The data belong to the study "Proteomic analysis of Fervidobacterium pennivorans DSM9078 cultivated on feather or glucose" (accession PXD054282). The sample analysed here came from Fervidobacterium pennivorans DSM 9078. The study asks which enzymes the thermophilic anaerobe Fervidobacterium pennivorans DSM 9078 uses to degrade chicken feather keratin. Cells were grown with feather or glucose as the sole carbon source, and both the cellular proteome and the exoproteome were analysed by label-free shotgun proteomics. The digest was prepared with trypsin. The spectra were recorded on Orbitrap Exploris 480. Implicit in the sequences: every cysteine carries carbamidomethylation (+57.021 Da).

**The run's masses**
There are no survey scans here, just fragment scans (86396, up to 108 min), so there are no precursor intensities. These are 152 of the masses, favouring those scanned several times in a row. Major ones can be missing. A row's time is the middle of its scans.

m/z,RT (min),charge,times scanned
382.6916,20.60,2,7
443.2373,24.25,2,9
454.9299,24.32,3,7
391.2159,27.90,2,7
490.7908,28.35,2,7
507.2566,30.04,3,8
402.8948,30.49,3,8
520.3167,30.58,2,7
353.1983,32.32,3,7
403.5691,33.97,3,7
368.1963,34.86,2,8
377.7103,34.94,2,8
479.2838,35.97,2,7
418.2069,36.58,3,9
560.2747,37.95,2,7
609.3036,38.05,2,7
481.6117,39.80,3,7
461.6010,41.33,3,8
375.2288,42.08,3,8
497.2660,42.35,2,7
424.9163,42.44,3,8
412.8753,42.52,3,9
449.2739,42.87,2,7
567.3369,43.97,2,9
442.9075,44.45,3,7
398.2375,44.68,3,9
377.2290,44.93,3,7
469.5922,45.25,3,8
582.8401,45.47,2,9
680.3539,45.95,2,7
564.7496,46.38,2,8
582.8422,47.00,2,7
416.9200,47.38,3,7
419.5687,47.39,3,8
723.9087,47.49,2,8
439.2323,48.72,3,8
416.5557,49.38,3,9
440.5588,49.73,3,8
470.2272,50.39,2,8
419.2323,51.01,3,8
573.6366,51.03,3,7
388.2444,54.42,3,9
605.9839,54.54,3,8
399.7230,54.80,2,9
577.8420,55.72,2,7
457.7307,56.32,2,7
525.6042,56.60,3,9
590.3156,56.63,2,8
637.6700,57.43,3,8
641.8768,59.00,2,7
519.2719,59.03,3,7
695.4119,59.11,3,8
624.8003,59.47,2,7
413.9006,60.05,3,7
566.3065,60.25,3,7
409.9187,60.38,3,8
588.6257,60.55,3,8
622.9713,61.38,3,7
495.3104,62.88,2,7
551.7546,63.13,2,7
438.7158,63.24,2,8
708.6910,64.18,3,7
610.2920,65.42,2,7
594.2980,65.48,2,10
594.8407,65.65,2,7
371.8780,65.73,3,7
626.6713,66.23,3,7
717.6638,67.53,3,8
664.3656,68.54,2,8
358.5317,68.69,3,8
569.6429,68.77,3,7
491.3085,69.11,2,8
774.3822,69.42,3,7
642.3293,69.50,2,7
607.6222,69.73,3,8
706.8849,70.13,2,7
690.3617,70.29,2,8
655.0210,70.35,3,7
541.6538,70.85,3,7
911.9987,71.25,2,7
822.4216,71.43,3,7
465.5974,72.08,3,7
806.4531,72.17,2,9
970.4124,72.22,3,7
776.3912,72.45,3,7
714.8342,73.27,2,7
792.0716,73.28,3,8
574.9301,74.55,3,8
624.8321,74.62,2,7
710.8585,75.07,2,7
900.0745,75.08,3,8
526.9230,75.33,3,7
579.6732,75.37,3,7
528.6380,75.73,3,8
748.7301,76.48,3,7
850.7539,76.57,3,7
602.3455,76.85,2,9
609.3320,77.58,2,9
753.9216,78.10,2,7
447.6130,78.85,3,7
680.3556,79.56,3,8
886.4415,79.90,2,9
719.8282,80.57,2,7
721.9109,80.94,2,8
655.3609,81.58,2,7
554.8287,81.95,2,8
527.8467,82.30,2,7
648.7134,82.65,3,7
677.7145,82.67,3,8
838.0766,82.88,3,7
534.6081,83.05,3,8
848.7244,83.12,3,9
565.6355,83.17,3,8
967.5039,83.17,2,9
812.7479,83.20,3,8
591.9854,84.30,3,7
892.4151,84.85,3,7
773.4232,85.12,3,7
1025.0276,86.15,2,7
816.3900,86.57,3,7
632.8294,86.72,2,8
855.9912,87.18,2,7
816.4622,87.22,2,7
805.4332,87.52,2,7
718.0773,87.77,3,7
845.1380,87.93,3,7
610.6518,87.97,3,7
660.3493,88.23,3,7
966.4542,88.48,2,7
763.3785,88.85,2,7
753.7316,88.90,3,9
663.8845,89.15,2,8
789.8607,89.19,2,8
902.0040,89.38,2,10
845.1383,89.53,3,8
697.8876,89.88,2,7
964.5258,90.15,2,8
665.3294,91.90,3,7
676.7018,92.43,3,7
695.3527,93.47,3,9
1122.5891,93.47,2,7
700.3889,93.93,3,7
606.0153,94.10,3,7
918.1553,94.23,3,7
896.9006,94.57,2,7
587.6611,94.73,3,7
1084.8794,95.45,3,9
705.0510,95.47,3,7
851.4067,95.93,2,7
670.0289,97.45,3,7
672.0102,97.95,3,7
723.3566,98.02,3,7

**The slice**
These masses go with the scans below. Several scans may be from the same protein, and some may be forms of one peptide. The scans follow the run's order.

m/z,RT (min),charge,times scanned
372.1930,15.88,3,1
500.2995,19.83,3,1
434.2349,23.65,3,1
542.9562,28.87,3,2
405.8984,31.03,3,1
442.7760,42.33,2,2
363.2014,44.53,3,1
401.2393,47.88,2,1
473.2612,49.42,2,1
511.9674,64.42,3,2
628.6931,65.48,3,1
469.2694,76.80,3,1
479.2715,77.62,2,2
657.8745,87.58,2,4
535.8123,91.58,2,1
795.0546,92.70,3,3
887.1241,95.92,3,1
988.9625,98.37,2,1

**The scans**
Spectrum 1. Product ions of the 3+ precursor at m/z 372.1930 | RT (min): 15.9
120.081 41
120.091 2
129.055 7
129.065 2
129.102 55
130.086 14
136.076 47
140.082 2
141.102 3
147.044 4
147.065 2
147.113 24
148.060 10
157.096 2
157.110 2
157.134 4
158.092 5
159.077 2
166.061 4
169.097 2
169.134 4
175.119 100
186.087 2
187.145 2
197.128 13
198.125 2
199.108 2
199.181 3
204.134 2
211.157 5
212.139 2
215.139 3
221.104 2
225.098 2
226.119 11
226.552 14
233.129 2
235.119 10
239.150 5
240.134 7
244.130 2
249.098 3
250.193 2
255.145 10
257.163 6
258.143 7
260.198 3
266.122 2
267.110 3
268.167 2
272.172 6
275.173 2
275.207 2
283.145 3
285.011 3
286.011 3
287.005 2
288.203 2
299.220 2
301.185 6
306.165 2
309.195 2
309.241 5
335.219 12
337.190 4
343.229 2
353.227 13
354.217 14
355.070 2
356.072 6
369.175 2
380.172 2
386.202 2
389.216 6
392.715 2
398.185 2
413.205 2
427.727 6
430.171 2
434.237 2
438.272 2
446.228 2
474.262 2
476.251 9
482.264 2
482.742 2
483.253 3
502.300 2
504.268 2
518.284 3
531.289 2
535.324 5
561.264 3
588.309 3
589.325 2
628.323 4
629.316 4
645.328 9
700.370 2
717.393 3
First choice: YPHQISGGQK (prob. 99%)
Assignments:
129.102	y1-H2O
130.086	y1-NH3
136.076	imm(Y)
147.113	y1
233.129	a2
257.163	y2-H2O
258.143	y2-NH3
275.173	y2
380.172	b3-H2O
389.216	y4
398.185	b3
427.727	y8^2
476.251	y5
589.325	y6
700.370	y7-NH3
717.393	y7

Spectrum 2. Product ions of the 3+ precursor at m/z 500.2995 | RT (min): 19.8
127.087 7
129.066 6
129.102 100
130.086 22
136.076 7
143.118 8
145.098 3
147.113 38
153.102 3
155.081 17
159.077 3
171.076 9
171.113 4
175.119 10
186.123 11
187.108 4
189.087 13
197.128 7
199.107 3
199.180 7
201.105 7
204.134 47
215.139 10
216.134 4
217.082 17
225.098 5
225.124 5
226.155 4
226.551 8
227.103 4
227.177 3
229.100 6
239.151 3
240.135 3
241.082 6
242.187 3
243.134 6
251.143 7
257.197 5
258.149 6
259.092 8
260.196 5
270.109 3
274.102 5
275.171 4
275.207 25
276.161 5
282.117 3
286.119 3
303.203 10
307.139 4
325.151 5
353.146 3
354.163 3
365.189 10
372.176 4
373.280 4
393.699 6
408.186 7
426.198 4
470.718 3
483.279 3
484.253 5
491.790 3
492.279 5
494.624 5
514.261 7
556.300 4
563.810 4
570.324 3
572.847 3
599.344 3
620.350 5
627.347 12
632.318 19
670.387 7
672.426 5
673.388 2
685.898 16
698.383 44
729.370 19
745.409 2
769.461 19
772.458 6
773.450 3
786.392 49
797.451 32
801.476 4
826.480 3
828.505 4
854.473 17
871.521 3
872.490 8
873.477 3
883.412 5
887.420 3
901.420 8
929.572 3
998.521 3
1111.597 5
First choice: KPESKKEGLEIIK (prob. 90%)
Assignments:
129.102	y1-H2O
130.086	y1-NH3
147.113	y1
226.155	b2
242.187	y2-H2O
260.196	y2
373.280	y3
494.624	precursor-NH3^3
563.810	b10^2
570.324	b5
572.847	y10^2
620.350	b11^2
672.426	y6
685.898	y12^2
801.476	y7
929.572	y8
Probably mixed in: VREEIAVGK/2 at m/z 500.79, with y2 204.134, y3 303.203, b4 514.261, b5 627.347, b6 698.383, y7 745.409, b7 797.451, b8 854.473

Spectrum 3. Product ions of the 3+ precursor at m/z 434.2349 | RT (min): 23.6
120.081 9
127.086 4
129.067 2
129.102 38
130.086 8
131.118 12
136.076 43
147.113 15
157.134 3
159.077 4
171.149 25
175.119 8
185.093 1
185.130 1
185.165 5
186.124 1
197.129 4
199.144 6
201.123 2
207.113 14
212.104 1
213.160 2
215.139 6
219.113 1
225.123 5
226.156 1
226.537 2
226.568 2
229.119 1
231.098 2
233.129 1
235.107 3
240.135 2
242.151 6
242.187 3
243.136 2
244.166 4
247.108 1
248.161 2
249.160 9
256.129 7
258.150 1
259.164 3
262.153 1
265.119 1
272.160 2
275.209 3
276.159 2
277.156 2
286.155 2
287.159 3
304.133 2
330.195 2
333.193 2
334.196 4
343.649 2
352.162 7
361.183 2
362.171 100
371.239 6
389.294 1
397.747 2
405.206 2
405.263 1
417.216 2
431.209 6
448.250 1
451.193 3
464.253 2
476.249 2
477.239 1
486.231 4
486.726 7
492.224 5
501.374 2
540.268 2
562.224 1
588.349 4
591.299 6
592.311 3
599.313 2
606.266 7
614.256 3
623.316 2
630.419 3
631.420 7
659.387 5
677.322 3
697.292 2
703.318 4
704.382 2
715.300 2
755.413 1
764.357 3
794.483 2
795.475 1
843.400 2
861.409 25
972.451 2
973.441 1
First choice: VVLQPSHEYTK (prob. 99%)
Assignments:
129.102	y1-H2O
130.086	y1-NH3
136.076	imm(Y)
147.113	y1
171.149	a2
199.144	b2
248.161	y2
431.209	y7^2
451.193	PSHE internal
486.231	y8-H2O^2
486.726	y8-NH3^2
540.268	y4
592.311	y10-H2O^2
614.256	PSHEY internal
677.322	y5
715.300	PSHEYT internal
764.357	y6
843.400	y7-H2O
861.409	y7
972.451	y8-NH3

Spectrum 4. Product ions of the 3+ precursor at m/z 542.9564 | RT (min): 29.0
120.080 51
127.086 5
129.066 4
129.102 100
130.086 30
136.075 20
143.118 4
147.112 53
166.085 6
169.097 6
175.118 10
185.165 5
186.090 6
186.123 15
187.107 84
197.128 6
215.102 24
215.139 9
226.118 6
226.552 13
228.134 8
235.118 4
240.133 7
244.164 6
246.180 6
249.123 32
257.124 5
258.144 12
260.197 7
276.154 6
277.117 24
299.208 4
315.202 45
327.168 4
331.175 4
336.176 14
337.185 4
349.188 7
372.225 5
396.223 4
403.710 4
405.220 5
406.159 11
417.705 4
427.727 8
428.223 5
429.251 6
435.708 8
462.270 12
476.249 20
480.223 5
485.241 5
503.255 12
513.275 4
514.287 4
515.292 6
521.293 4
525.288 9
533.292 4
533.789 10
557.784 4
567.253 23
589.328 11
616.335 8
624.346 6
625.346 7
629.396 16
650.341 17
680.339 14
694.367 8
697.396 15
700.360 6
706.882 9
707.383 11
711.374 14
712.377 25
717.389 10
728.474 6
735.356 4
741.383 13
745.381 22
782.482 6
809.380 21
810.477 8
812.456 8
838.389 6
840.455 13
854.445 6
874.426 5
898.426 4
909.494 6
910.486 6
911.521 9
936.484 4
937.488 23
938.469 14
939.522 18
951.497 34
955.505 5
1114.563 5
Relative to scan 1, this peptide measures about 512.29 Da heavier. Shared peaks include scan 1's y1, y5, y6, y7 and y8^2.
First choice: DVLGKYPHQISGGQK (prob. 99%)
Assignments:
129.102	y1-H2O
130.086	y1-NH3
136.075	imm(Y)
147.112	y1
187.107	a2
215.102	b2
258.144	y2-NH3
299.208	LGK internal
349.188	GKY internal
427.727	y8^2
462.270	LGKY internal
476.249	y5
557.784	y10^2
589.328	y6
650.341	y12^2
700.360	y7-NH3
706.882	y13^2
707.383	y13^2 13C
717.389	y7
854.445	y8
951.497	y9
1114.563	y10
Probably mixed in: RLNELAIEK/2 at m/z 543.32, with y2 276.154, b4 513.275, b6 697.396, b7 810.477, b8 939.522

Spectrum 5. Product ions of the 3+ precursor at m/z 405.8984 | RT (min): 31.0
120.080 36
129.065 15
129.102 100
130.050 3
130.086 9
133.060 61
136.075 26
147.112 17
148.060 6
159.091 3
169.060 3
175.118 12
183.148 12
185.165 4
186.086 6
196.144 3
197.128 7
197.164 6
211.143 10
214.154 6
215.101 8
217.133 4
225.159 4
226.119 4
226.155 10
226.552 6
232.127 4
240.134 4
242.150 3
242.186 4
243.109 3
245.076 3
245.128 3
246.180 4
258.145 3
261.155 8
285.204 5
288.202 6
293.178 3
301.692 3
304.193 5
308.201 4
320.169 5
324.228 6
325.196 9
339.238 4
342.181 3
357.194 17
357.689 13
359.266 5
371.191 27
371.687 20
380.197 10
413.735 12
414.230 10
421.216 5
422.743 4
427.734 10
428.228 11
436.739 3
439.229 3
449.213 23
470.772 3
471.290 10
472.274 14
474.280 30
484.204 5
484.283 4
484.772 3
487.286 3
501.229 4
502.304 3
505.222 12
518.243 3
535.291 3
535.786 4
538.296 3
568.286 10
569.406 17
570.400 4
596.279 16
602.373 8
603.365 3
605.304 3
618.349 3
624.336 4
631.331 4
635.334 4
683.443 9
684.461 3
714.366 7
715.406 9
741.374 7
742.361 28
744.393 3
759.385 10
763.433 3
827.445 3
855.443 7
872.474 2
First choice: KQEDLKWLR (prob. 70%); alternatively other (prob. 30%)
Assignments:
120.080	b2-H2O^2
159.091	imm(W)
175.118	y1
240.134	b2-NH3
288.202	y2
293.178	y4-NH3^2
301.692	y4^2
474.280	y3
484.204	b4-NH3
501.229	b4
535.291	y8-H2O^2
535.786	y8-NH3^2
602.373	y4

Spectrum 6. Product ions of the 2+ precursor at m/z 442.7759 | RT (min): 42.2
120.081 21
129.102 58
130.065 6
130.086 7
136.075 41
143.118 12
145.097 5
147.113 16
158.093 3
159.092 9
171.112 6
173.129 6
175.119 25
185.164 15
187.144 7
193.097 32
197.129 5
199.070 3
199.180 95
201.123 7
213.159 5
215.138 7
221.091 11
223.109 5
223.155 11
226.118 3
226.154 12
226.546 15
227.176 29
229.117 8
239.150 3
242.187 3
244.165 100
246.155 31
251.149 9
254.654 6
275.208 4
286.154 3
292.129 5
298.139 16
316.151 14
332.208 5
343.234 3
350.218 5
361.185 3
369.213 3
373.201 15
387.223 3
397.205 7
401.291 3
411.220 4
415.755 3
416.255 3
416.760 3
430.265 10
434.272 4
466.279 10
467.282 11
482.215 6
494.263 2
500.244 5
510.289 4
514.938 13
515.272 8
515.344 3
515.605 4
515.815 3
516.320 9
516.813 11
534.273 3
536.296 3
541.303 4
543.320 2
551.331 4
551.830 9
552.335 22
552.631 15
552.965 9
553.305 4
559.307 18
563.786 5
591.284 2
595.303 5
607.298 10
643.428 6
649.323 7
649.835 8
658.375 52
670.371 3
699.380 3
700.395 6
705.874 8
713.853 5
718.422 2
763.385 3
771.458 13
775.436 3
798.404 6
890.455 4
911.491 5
First choice: LLVESVPK (prob. 99%)
Assignments:
129.102	y1-H2O
130.086	y1-NH3
147.113	y1
199.180	a2
226.154	y2-H2O
227.176	b2
244.165	y2
298.139	VES-H2O internal
316.151	VES internal
343.234	y3
430.265	y4
541.303	y5-H2O
559.307	y5
658.375	y6
771.458	y7

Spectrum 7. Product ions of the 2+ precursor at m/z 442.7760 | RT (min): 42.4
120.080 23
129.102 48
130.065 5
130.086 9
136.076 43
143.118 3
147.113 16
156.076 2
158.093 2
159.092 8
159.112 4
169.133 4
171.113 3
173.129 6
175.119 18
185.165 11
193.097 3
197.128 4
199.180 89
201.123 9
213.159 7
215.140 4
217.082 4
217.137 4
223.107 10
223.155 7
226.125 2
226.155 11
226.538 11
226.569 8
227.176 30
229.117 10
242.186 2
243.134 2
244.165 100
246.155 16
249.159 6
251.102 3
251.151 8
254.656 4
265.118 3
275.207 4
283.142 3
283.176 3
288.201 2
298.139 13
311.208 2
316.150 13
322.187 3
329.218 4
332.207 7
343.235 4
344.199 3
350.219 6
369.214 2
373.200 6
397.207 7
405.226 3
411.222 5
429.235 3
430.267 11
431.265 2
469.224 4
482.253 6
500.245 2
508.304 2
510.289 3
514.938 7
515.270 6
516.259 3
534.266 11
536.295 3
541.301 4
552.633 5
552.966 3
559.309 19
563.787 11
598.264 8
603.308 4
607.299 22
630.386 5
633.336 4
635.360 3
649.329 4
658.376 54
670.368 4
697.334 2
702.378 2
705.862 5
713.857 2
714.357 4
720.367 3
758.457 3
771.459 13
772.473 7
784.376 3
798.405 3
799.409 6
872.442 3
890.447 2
The same precursor as scan 6 and at about the same time. Shared peaks include that scan's b2, y1, y2, y3, y4, y5, y6 and y7.
First choice: LLVESVPK (prob. 99%)
Assignments:
129.102	y1-H2O
130.086	y1-NH3
147.113	y1
199.180	a2
226.155	y2-H2O
227.176	b2
244.165	y2
298.139	VES-H2O internal
316.150	VES internal
343.235	y3
429.235	LVES internal
430.267	y4
541.301	y5-H2O
559.309	y5
658.376	y6
771.459	y7

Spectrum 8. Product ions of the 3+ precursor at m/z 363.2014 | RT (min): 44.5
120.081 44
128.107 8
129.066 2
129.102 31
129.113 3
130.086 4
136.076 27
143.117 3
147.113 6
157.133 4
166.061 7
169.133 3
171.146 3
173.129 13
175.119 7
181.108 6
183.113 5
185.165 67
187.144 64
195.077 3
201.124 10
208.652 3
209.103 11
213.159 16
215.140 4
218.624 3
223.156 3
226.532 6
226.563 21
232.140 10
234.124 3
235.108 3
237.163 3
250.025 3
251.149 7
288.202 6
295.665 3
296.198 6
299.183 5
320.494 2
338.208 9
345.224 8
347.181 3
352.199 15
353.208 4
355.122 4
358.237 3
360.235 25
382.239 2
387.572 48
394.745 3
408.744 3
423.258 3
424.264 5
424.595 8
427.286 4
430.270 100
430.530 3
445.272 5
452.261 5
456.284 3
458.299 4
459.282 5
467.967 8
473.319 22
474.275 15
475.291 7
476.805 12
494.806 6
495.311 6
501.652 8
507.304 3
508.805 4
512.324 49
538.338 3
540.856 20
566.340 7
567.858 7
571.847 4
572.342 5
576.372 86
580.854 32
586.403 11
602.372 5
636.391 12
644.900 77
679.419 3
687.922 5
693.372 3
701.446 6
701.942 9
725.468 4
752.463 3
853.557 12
First choice: QEDLKWLR (prob. 60%); alternatively other (prob. 40%)
Assignments:
129.113	imm(R)
175.119	y1
288.202	y2
355.122	b3-H2O
358.237	y5^2
474.275	y3
602.372	y4

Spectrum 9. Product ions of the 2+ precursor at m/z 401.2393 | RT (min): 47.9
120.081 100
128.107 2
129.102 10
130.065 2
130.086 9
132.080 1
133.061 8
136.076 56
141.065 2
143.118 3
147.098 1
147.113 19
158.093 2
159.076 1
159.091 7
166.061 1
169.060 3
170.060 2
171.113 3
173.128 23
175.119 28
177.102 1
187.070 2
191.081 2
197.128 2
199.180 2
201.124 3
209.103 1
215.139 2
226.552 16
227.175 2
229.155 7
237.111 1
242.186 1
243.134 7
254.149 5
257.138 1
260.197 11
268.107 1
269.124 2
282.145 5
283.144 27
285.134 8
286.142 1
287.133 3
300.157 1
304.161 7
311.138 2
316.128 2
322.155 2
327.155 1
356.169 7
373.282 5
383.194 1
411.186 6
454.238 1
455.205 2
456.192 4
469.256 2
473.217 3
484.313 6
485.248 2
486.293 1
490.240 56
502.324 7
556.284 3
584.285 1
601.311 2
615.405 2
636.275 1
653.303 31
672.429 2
Against scan 2, this peptide measures about 697.41 Da lighter. The peaks in common include that scan's y1, y2, y3 and y6.
First choice: EGLEIIK (prob. 90%)
Assignments:
129.102	y1-H2O
130.086	y1-NH3
147.113	y1
159.076	a2
169.060	b2-H2O
187.070	b2
242.186	y2-H2O
260.197	y2
282.145	b3-H2O
300.157	b3
373.282	y3
411.186	b4-H2O
484.313	y4-H2O
502.324	y4
615.405	y5
672.429	y6

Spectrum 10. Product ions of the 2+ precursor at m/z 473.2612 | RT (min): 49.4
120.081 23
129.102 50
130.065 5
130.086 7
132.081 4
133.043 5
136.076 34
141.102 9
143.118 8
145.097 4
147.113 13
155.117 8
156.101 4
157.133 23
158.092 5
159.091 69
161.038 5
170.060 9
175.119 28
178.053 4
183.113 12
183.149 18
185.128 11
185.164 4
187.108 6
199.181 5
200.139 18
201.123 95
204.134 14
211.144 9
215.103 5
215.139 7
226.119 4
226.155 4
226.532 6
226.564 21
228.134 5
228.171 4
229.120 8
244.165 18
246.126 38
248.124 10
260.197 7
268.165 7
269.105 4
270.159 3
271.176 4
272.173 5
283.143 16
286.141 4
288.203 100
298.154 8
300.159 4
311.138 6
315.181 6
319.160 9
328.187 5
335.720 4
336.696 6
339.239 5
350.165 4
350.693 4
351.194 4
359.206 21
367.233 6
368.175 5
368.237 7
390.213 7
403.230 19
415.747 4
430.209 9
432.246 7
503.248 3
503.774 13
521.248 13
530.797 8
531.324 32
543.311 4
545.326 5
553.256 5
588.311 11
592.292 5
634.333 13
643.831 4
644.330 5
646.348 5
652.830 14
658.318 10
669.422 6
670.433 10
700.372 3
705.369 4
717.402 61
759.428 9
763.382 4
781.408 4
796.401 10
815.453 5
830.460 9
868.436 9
First choice: DIWKDIR (prob. 95%)
Assignments:
158.092	y1-NH3
159.091	imm(W)
175.119	y1
201.123	a2
229.120	b2
271.176	y2-NH3
288.203	y2
350.693	y5-NH3^2
359.206	y5^2
403.230	y3
415.747	y6^2
430.209	WKD internal
531.324	y4
658.318	b5
700.372	y5-NH3
717.402	y5
Probably mixed in: IADVLIDGK/2 at m/z 472.27, with y1 147.113, b2 185.128, y2 204.134, y3 319.160, y4 432.246, y5 545.326, y7 759.428, y8 830.460

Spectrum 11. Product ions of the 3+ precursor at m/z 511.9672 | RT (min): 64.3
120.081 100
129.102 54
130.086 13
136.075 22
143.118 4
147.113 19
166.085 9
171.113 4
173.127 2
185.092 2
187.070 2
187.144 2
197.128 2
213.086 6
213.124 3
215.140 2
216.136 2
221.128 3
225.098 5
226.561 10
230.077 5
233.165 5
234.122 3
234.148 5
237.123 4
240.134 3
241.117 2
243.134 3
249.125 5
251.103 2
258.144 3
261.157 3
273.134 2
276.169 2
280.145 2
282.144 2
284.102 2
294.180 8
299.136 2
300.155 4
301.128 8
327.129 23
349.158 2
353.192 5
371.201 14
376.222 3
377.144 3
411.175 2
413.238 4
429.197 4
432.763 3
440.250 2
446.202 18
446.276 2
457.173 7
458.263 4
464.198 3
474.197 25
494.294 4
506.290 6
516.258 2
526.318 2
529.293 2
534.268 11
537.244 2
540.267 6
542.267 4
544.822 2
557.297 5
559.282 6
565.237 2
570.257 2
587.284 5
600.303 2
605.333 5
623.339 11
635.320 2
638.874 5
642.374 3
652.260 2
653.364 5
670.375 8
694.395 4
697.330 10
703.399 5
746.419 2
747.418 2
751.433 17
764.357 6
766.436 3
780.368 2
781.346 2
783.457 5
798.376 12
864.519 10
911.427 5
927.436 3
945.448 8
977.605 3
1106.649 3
First choice: KEGLEIIKESLFK (prob. 99%)
Assignments:
120.081	imm(F)
129.102	y1-H2O
130.086	y1-NH3
147.113	y1
240.134	b2-H2O
241.117	b2-NH3
258.144	b2
276.169	y2-H2O
282.144	EGL-H2O internal
294.180	y2
300.155	EGL internal
376.222	y6^2
413.238	GLEI internal
429.197	EGLE internal
432.763	y7^2
458.263	IKES internal
494.294	y4
506.290	precursor-NH3^3
529.293	a5
540.267	b5-NH3
544.822	y9-H2O^2
557.297	b5
605.333	y5-H2O
623.339	y5
638.874	y11^2
670.375	b6
694.395	b12^2
703.399	y12^2
751.433	y6
766.436	b7-NH3
783.457	b7
864.519	y7
977.605	y8
1106.649	y9

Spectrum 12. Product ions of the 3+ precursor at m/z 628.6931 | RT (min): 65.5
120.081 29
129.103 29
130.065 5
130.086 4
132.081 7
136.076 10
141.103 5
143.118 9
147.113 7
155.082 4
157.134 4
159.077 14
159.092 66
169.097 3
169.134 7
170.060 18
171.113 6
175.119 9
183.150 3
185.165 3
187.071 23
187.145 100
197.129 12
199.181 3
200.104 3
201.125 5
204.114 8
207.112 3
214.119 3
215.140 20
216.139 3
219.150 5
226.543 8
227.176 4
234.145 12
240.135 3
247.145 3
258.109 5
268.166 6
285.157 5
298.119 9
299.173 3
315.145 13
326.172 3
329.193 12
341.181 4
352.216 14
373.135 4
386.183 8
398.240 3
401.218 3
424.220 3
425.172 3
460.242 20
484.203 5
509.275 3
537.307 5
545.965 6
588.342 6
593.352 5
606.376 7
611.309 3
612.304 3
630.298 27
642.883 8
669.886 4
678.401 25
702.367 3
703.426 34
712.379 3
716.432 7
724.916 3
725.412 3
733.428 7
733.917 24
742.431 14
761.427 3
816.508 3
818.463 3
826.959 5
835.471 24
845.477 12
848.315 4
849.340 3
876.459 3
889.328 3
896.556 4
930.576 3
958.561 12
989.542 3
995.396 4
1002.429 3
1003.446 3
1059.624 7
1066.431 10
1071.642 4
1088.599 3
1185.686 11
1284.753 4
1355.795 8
First choice: TLWQAVNLLEKKPESK (prob. 99%)
Assignments:
129.103	y1-H2O
130.086	y1-NH3
143.118	AV-CO internal
147.113	y1
159.092	imm(W)
171.113	AV internal
187.145	a2
197.129	b2-H2O
199.181	LL-CO internal
200.104	QA internal
214.119	VN internal
215.140	b2
227.176	LL internal
234.145	y2
285.157	AVN internal
299.173	QAV internal
315.145	WQ internal
386.183	WQA internal
398.240	AVNL internal
401.218	b3
460.242	y4
588.342	y5
593.352	y10^2
642.883	y11^2
669.886	y12-NH3^2
678.401	y12^2
716.432	y6
733.428	y13-H2O^2
733.917	y13-NH3^2
742.431	y13^2
826.959	y14-NH3^2
835.471	y14^2
845.477	y7
958.561	y8
1071.642	y9
1185.686	y10
1284.753	y11
1355.795	y12

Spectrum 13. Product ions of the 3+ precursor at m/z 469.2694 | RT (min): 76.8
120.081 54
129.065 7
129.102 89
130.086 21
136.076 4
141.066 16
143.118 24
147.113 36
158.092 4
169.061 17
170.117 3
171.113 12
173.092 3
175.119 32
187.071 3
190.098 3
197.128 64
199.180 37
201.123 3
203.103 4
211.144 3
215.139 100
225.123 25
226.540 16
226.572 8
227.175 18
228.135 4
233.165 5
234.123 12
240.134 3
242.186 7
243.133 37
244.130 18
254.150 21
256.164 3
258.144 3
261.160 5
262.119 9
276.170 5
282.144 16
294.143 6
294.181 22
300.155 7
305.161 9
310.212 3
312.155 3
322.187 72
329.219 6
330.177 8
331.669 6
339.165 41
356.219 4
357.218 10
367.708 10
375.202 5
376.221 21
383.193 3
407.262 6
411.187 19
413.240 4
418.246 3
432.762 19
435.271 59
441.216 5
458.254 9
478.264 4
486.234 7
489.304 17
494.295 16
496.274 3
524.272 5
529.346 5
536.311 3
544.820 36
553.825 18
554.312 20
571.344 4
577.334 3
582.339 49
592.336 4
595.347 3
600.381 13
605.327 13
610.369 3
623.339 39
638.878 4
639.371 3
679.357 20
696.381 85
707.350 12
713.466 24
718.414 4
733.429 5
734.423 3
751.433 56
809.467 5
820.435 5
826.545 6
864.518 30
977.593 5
Against scan 11, this peptide measures about 128.09 Da lighter. Recurring here: that scan's y4, y5, y6, y6^2, y7, y7^2, y8 and y11^2.
First choice: EGLEIIKESLFK (prob. 99%)
Assignments:
120.081	imm(F)
129.102	y1-H2O
130.086	y1-NH3
147.113	y1
169.061	b2-H2O
187.071	b2
276.170	y2-H2O
282.144	b3-H2O
294.181	y2
300.155	b3
356.219	LEI internal
367.708	y6-NH3^2
376.221	y6^2
407.262	y3
411.187	b4-H2O
413.240	GLEI internal
432.762	y7^2
489.304	y8^2
494.295	y4
524.272	b5-H2O
544.820	y9-H2O^2
553.825	y9^2
605.327	y5-H2O
610.369	y10^2
623.339	y5
638.878	y11^2
733.429	y6-H2O
751.433	y6
864.518	y7
977.593	y8
Probably mixed in: ELNFIFR/2 at m/z 469.76, with y1 175.119, b2 243.133, y2 322.187, y3 435.271, y4 582.339, y5 696.381, y6 809.467

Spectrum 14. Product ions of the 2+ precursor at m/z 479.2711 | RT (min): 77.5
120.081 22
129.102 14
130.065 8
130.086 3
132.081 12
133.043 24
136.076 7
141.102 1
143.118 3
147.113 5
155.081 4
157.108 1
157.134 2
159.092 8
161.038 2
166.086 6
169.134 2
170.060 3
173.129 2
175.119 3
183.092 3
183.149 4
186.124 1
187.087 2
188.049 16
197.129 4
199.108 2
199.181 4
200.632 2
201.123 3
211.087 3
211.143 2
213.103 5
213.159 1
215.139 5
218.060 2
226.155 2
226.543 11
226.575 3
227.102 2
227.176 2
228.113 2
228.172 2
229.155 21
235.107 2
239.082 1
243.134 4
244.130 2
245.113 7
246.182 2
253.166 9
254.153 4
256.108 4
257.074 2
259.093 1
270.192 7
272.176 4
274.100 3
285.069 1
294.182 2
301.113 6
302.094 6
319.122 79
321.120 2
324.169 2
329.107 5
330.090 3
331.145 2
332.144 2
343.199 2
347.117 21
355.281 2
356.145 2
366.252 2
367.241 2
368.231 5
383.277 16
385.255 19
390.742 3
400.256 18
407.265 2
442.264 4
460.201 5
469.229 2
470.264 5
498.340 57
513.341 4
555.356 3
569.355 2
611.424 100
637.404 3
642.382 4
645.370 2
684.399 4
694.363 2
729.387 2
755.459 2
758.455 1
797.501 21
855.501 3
First choice: CWILRPL (prob. 99%)
Assignments:
133.043	a1
159.092	imm(W)
199.181	IL-CO internal
211.143	y2-H2O
227.176	IL internal
229.155	y2
270.192	LR internal
319.122	a2
329.107	b2-H2O
347.117	b2
368.231	y3-NH3
383.277	ILR internal
385.255	y3
390.742	y6-NH3^2
460.201	b3
470.264	precursor-H2O^2
498.340	y4
569.355	WILR internal
611.424	y5
729.387	b5
797.501	y6

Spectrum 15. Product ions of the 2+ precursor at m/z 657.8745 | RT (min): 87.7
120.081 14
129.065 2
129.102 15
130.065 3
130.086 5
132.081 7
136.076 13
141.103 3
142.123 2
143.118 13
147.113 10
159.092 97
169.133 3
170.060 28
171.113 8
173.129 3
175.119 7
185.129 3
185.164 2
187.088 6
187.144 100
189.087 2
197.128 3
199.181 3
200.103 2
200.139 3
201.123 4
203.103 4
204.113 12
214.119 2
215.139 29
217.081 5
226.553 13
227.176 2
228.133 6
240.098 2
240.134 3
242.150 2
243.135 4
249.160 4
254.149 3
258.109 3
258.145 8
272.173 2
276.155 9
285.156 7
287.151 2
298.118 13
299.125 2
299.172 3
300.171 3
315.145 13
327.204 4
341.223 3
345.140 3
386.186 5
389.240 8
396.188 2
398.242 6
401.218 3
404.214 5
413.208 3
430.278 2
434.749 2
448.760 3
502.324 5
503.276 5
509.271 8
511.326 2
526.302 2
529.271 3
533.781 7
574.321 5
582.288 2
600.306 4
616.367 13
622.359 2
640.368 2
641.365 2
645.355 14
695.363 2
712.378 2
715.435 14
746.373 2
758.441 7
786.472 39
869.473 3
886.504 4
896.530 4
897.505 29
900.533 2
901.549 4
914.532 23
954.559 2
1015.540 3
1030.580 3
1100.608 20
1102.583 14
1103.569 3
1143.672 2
Against scan 12, this peptide measures about 569.32 Da lighter. The peaks in common include that scan's b2, b3 and y1. Moved by the same mass: that scan's y7 to 276.155 (y2 here), y8 to 389.240 (y3 here), y9 to 502.324 (y4 here), y10 to 616.367 (y5 here), y11 to 715.435 (y6 here).
First choice: TLWQAVNLLEK (prob. 99%)
Assignments:
129.102	y1-H2O
130.086	y1-NH3
143.118	AV-CO internal
147.113	y1
159.092	imm(W)
171.113	AV internal
187.144	a2
197.128	b2-H2O
199.181	LL-CO internal
200.103	QA internal
200.139	NL-CO internal
214.119	VN internal
215.139	b2
227.176	LL internal
228.133	NL internal
243.135	LE internal
258.145	y2-H2O
276.155	y2
285.156	AVN internal
287.151	WQ-CO internal
299.172	QAV internal
300.171	y5-NH3^2
315.145	WQ internal
327.204	VNL internal
389.240	y3
398.242	AVNL internal
401.218	b3
448.760	y8-H2O^2
502.324	y4
616.367	y5
715.435	y6
786.472	y7
897.505	y8-NH3
914.532	y8
1100.608	y9

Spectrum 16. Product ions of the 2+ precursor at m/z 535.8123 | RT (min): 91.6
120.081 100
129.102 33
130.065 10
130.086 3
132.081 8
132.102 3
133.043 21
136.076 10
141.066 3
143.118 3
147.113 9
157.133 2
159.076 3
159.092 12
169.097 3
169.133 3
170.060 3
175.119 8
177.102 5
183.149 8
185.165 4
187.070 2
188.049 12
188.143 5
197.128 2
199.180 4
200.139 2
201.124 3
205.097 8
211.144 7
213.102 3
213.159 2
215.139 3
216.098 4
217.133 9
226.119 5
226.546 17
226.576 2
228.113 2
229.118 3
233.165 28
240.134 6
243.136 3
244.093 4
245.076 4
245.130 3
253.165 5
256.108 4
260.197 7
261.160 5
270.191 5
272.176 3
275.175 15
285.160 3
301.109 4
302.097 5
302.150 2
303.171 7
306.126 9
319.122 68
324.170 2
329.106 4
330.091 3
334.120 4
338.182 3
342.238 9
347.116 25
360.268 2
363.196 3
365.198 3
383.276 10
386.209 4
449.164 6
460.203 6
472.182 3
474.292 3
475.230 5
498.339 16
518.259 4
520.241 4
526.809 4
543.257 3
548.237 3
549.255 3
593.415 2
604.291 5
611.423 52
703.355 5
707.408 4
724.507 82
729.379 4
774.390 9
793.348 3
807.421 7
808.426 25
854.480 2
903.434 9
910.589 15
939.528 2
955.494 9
Against scan 14, the neutral mass is about 113.08 Da heavier. The peaks in common include that scan's b2, b3 and b5. Shifted by that mass: scan 14's y2 to 342.238 (y3 here), y3 to 498.339 (y4 here), y4 to 611.423 (y5 here), y5 to 724.507 (y6 here), y6 to 910.589 (y7 here).
First choice: CWILRPLL (prob. 99%)
Assignments:
132.102	y1
133.043	a1
159.092	imm(W)
319.122	a2
329.106	b2-H2O
342.238	y3
347.116	b2
365.198	b5^2
383.276	ILR internal
460.203	b3
498.339	y4
526.809	precursor-H2O^2
611.423	y5
724.507	y6
729.379	b5
808.426	b6-H2O
910.589	y7
939.528	b7

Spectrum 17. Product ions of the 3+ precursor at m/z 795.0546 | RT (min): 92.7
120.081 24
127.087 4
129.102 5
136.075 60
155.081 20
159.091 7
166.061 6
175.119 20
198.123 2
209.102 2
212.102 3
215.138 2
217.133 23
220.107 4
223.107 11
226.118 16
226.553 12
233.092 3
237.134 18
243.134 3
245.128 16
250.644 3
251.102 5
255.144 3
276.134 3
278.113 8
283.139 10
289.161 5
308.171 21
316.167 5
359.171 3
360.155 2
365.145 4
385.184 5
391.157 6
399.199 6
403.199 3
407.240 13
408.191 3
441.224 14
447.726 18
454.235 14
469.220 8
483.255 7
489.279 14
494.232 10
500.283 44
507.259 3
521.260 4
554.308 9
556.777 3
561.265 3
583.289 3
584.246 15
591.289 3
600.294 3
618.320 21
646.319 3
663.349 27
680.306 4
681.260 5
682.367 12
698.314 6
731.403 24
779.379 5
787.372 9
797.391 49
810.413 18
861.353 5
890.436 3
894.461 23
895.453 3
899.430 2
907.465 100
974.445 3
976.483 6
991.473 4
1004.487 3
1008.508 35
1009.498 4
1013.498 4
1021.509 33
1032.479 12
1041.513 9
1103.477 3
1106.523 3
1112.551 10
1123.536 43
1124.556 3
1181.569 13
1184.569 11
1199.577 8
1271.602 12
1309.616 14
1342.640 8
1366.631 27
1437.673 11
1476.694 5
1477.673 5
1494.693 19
First choice: VHAVFQDPFASYNPFYPVER (prob. 99%)
Assignments:
120.081	imm(F)
136.075	imm(Y)
175.119	y1
209.102	HA internal
212.102	NP internal
217.133	PF-CO internal
223.107	SY-CO internal
233.092	SY-H2O internal
237.134	b2
245.128	PF internal
250.644	y4^2
251.102	SY internal
276.134	FQ internal
278.113	YN internal
308.171	b3
316.167	PFA internal
359.171	NPF internal
360.155	DPF internal
365.145	SYN internal
391.157	FQD internal
399.199	b7^2
403.199	PFAS internal
407.240	b4
408.191	PFY internal
447.726	b8^2
454.235	y7^2
483.255	y4-NH3
500.283	y4
507.259	FYPV internal
521.260	b9^2
554.308	b5
556.777	b10^2
591.289	b11-H2O^2
600.294	b11^2
646.319	y5-NH3
663.349	y5
680.306	PFASYN internal
682.367	b6
779.379	b7-H2O
787.372	b14^2
797.391	b7
810.413	y6
890.436	y7-NH3
907.465	y7
1004.487	y8-NH3
1021.509	y8
1041.513	b9
1112.551	b10
1181.569	b11-H2O
1184.569	y9
1199.577	b11
1271.602	y10
1342.640	y11
1476.694	b13

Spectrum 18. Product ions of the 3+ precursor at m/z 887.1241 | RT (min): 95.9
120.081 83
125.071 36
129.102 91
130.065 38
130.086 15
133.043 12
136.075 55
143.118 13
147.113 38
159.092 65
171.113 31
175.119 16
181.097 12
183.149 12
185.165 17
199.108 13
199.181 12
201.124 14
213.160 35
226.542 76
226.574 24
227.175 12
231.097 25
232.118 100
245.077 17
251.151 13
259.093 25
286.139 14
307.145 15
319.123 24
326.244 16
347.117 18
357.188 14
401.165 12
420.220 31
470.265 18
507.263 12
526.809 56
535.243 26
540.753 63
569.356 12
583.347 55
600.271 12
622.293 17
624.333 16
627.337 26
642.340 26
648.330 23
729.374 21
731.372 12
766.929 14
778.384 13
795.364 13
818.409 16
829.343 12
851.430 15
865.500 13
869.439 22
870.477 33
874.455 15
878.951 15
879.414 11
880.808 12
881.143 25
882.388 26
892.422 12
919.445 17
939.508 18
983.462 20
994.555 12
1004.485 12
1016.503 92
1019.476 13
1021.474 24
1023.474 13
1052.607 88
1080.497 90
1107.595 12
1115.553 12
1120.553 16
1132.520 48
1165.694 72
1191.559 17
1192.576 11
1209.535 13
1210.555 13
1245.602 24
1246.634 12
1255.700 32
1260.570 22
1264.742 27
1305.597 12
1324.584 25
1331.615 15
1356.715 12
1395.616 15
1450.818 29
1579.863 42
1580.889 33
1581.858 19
Relative to scan 16, this peptide measures about 1588.74 Da heavier. The peaks in common include that scan's b2, b5 and b7.
First choice: CWILRPLLIVADEPTSM(ox)IDASSR (prob. 99%)
Assignments:
133.043	a1
159.092	imm(W)
175.119	y1
286.139	VAD internal
319.123	a2
326.244	LIV internal
347.117	b2
420.220	y4
470.265	b7^2
526.809	b8^2
535.243	y5
540.753	y10^2
569.356	WILR internal
583.347	b9^2
648.330	y6
729.374	b5
731.372	y7-CH4SO
795.364	y7
882.388	y8
919.445	y9-CH4SO
939.508	b7
983.462	y9
1016.503	y10-CH4SO
1052.607	b8
1080.497	y10
1165.694	b9
1209.535	y11
1260.570	y12-CH4SO
1264.742	b10
1324.584	y12
1395.616	y13
1450.818	b12
1579.863	b13

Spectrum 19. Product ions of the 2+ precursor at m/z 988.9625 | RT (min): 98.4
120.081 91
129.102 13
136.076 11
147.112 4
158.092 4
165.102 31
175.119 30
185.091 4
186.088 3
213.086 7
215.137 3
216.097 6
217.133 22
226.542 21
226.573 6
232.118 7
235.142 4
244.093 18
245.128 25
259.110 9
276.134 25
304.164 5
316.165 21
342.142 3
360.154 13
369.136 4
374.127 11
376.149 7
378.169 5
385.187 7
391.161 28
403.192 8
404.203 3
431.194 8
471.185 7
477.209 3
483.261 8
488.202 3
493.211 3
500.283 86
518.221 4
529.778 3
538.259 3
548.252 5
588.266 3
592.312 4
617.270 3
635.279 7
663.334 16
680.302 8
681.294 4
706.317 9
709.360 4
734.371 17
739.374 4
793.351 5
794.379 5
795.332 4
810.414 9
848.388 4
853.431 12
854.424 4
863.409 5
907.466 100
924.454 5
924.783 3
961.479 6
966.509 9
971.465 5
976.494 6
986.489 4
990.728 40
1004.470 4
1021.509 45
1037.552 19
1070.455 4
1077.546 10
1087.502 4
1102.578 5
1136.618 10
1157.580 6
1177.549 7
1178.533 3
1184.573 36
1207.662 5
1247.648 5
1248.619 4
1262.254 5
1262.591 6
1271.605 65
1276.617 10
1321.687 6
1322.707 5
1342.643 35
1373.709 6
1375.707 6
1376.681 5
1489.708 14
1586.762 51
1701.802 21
Against scan 17, the neutral mass is about 406.23 Da lighter. Recurring here: scan 17's y1, y4, y6, y7, y8, y9, y10 and y11. Shifted by that mass: scan 17's b6 to 276.134 (b2 here), b7 to 391.161 (b3 here), b9 to 635.279 (b5 here), b10 to 706.317 (b6 here), b11 to 793.351 (b7 here).
First choice: FQDPFASYNPFYPVER (prob. 99%)
Assignments:
120.081	imm(F)
136.076	imm(Y)
158.092	y1-NH3
175.119	y1
185.091	DP-CO internal
213.086	DP internal
216.097	QD-CO internal
217.133	PF-CO internal
244.093	QD internal
245.128	PF internal
259.110	b2-NH3
276.134	b2
304.164	y2
316.165	PFA internal
360.154	DPF internal
391.161	b3
431.194	DPFA internal
471.185	b4-NH3
500.283	y4
617.270	b5-H2O
635.279	b5
680.302	PFASYN internal
706.317	b6
793.351	b7
810.414	y6
907.466	y7
1021.509	y8
1070.455	b9
1184.573	y9
1271.605	y10
1342.643	y11
1489.708	y12
1586.762	y13
1701.802	y14

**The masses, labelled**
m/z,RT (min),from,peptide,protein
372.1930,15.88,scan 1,YPHQISGGQK,ATPase component of various ABC-type transport systems with duplicated ATPase domain (H9UAK2)
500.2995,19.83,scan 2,KPESKKEGLEIIK,ATPase component of various ABC-type transport systems with duplicated ATPase domain (H9UAK2)
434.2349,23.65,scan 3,VVLQPSHEYTK,ATPase component of various ABC-type transport systems with duplicated ATPase domain (H9UAK2)
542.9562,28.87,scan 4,DVLGKYPHQISGGQK,ATPase component of various ABC-type transport systems with duplicated ATPase domain (H9UAK2)
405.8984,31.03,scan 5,KQEDLKWLR (uncertain),"ATPase component of various ABC-type transport systems with duplicated ATPase domain (H9UAK2), if the peptide is right"
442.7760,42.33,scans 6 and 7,LLVESVPK,ATPase component of various ABC-type transport systems with duplicated ATPase domain (H9UAK2)
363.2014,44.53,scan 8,QEDLKWLR (uncertain),"ATPase component of various ABC-type transport systems with duplicated ATPase domain (H9UAK2), if the peptide is right"
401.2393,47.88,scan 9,EGLEIIK,ATPase component of various ABC-type transport systems with duplicated ATPase domain (H9UAK2)
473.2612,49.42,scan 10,DIWKDIR,ATPase component of various ABC-type transport systems with duplicated ATPase domain (H9UAK2)
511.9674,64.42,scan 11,KEGLEIIKESLFK,ATPase component of various ABC-type transport systems with duplicated ATPase domain (H9UAK2)
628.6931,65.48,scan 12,TLWQAVNLLEKKPESK,ATPase component of various ABC-type transport systems with duplicated ATPase domain (H9UAK2)
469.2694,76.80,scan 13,EGLEIIKESLFK,ATPase component of various ABC-type transport systems with duplicated ATPase domain (H9UAK2)
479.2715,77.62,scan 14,CWILRPL,ATPase component of various ABC-type transport systems with duplicated ATPase domain (H9UAK2)
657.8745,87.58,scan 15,TLWQAVNLLEK,ATPase component of various ABC-type transport systems with duplicated ATPase domain (H9UAK2)
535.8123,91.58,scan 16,CWILRPLL,ATPase component of various ABC-type transport systems with duplicated ATPase domain (H9UAK2)
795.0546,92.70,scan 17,VHAVFQDPFASYNPFYPVER,ATPase component of various ABC-type transport systems with duplicated ATPase domain (H9UAK2)
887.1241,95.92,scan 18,CWILRPLLIVADEPTSM(ox)IDASSR,ATPase component of various ABC-type transport systems with duplicated ATPase domain (H9UAK2)
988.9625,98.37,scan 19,FQDPFASYNPFYPVER,ATPase component of various ABC-type transport systems with duplicated ATPase domain (H9UAK2)

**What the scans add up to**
- Scans 1, 2, 3, 4, 6, 7, 9, 10, 11, 12, 13, 14, 15, 16, 17, 18 and 19: 16 peptides of ATPase component of various ABC-type transport systems with duplicated ATPase domain (Ferpe_0405, H9UAK2). These scans cover residues 83-89, 101-149, 156-170, 178-200 and 252-270 of its 278 residues. Scans 5 and 8 may belong here too.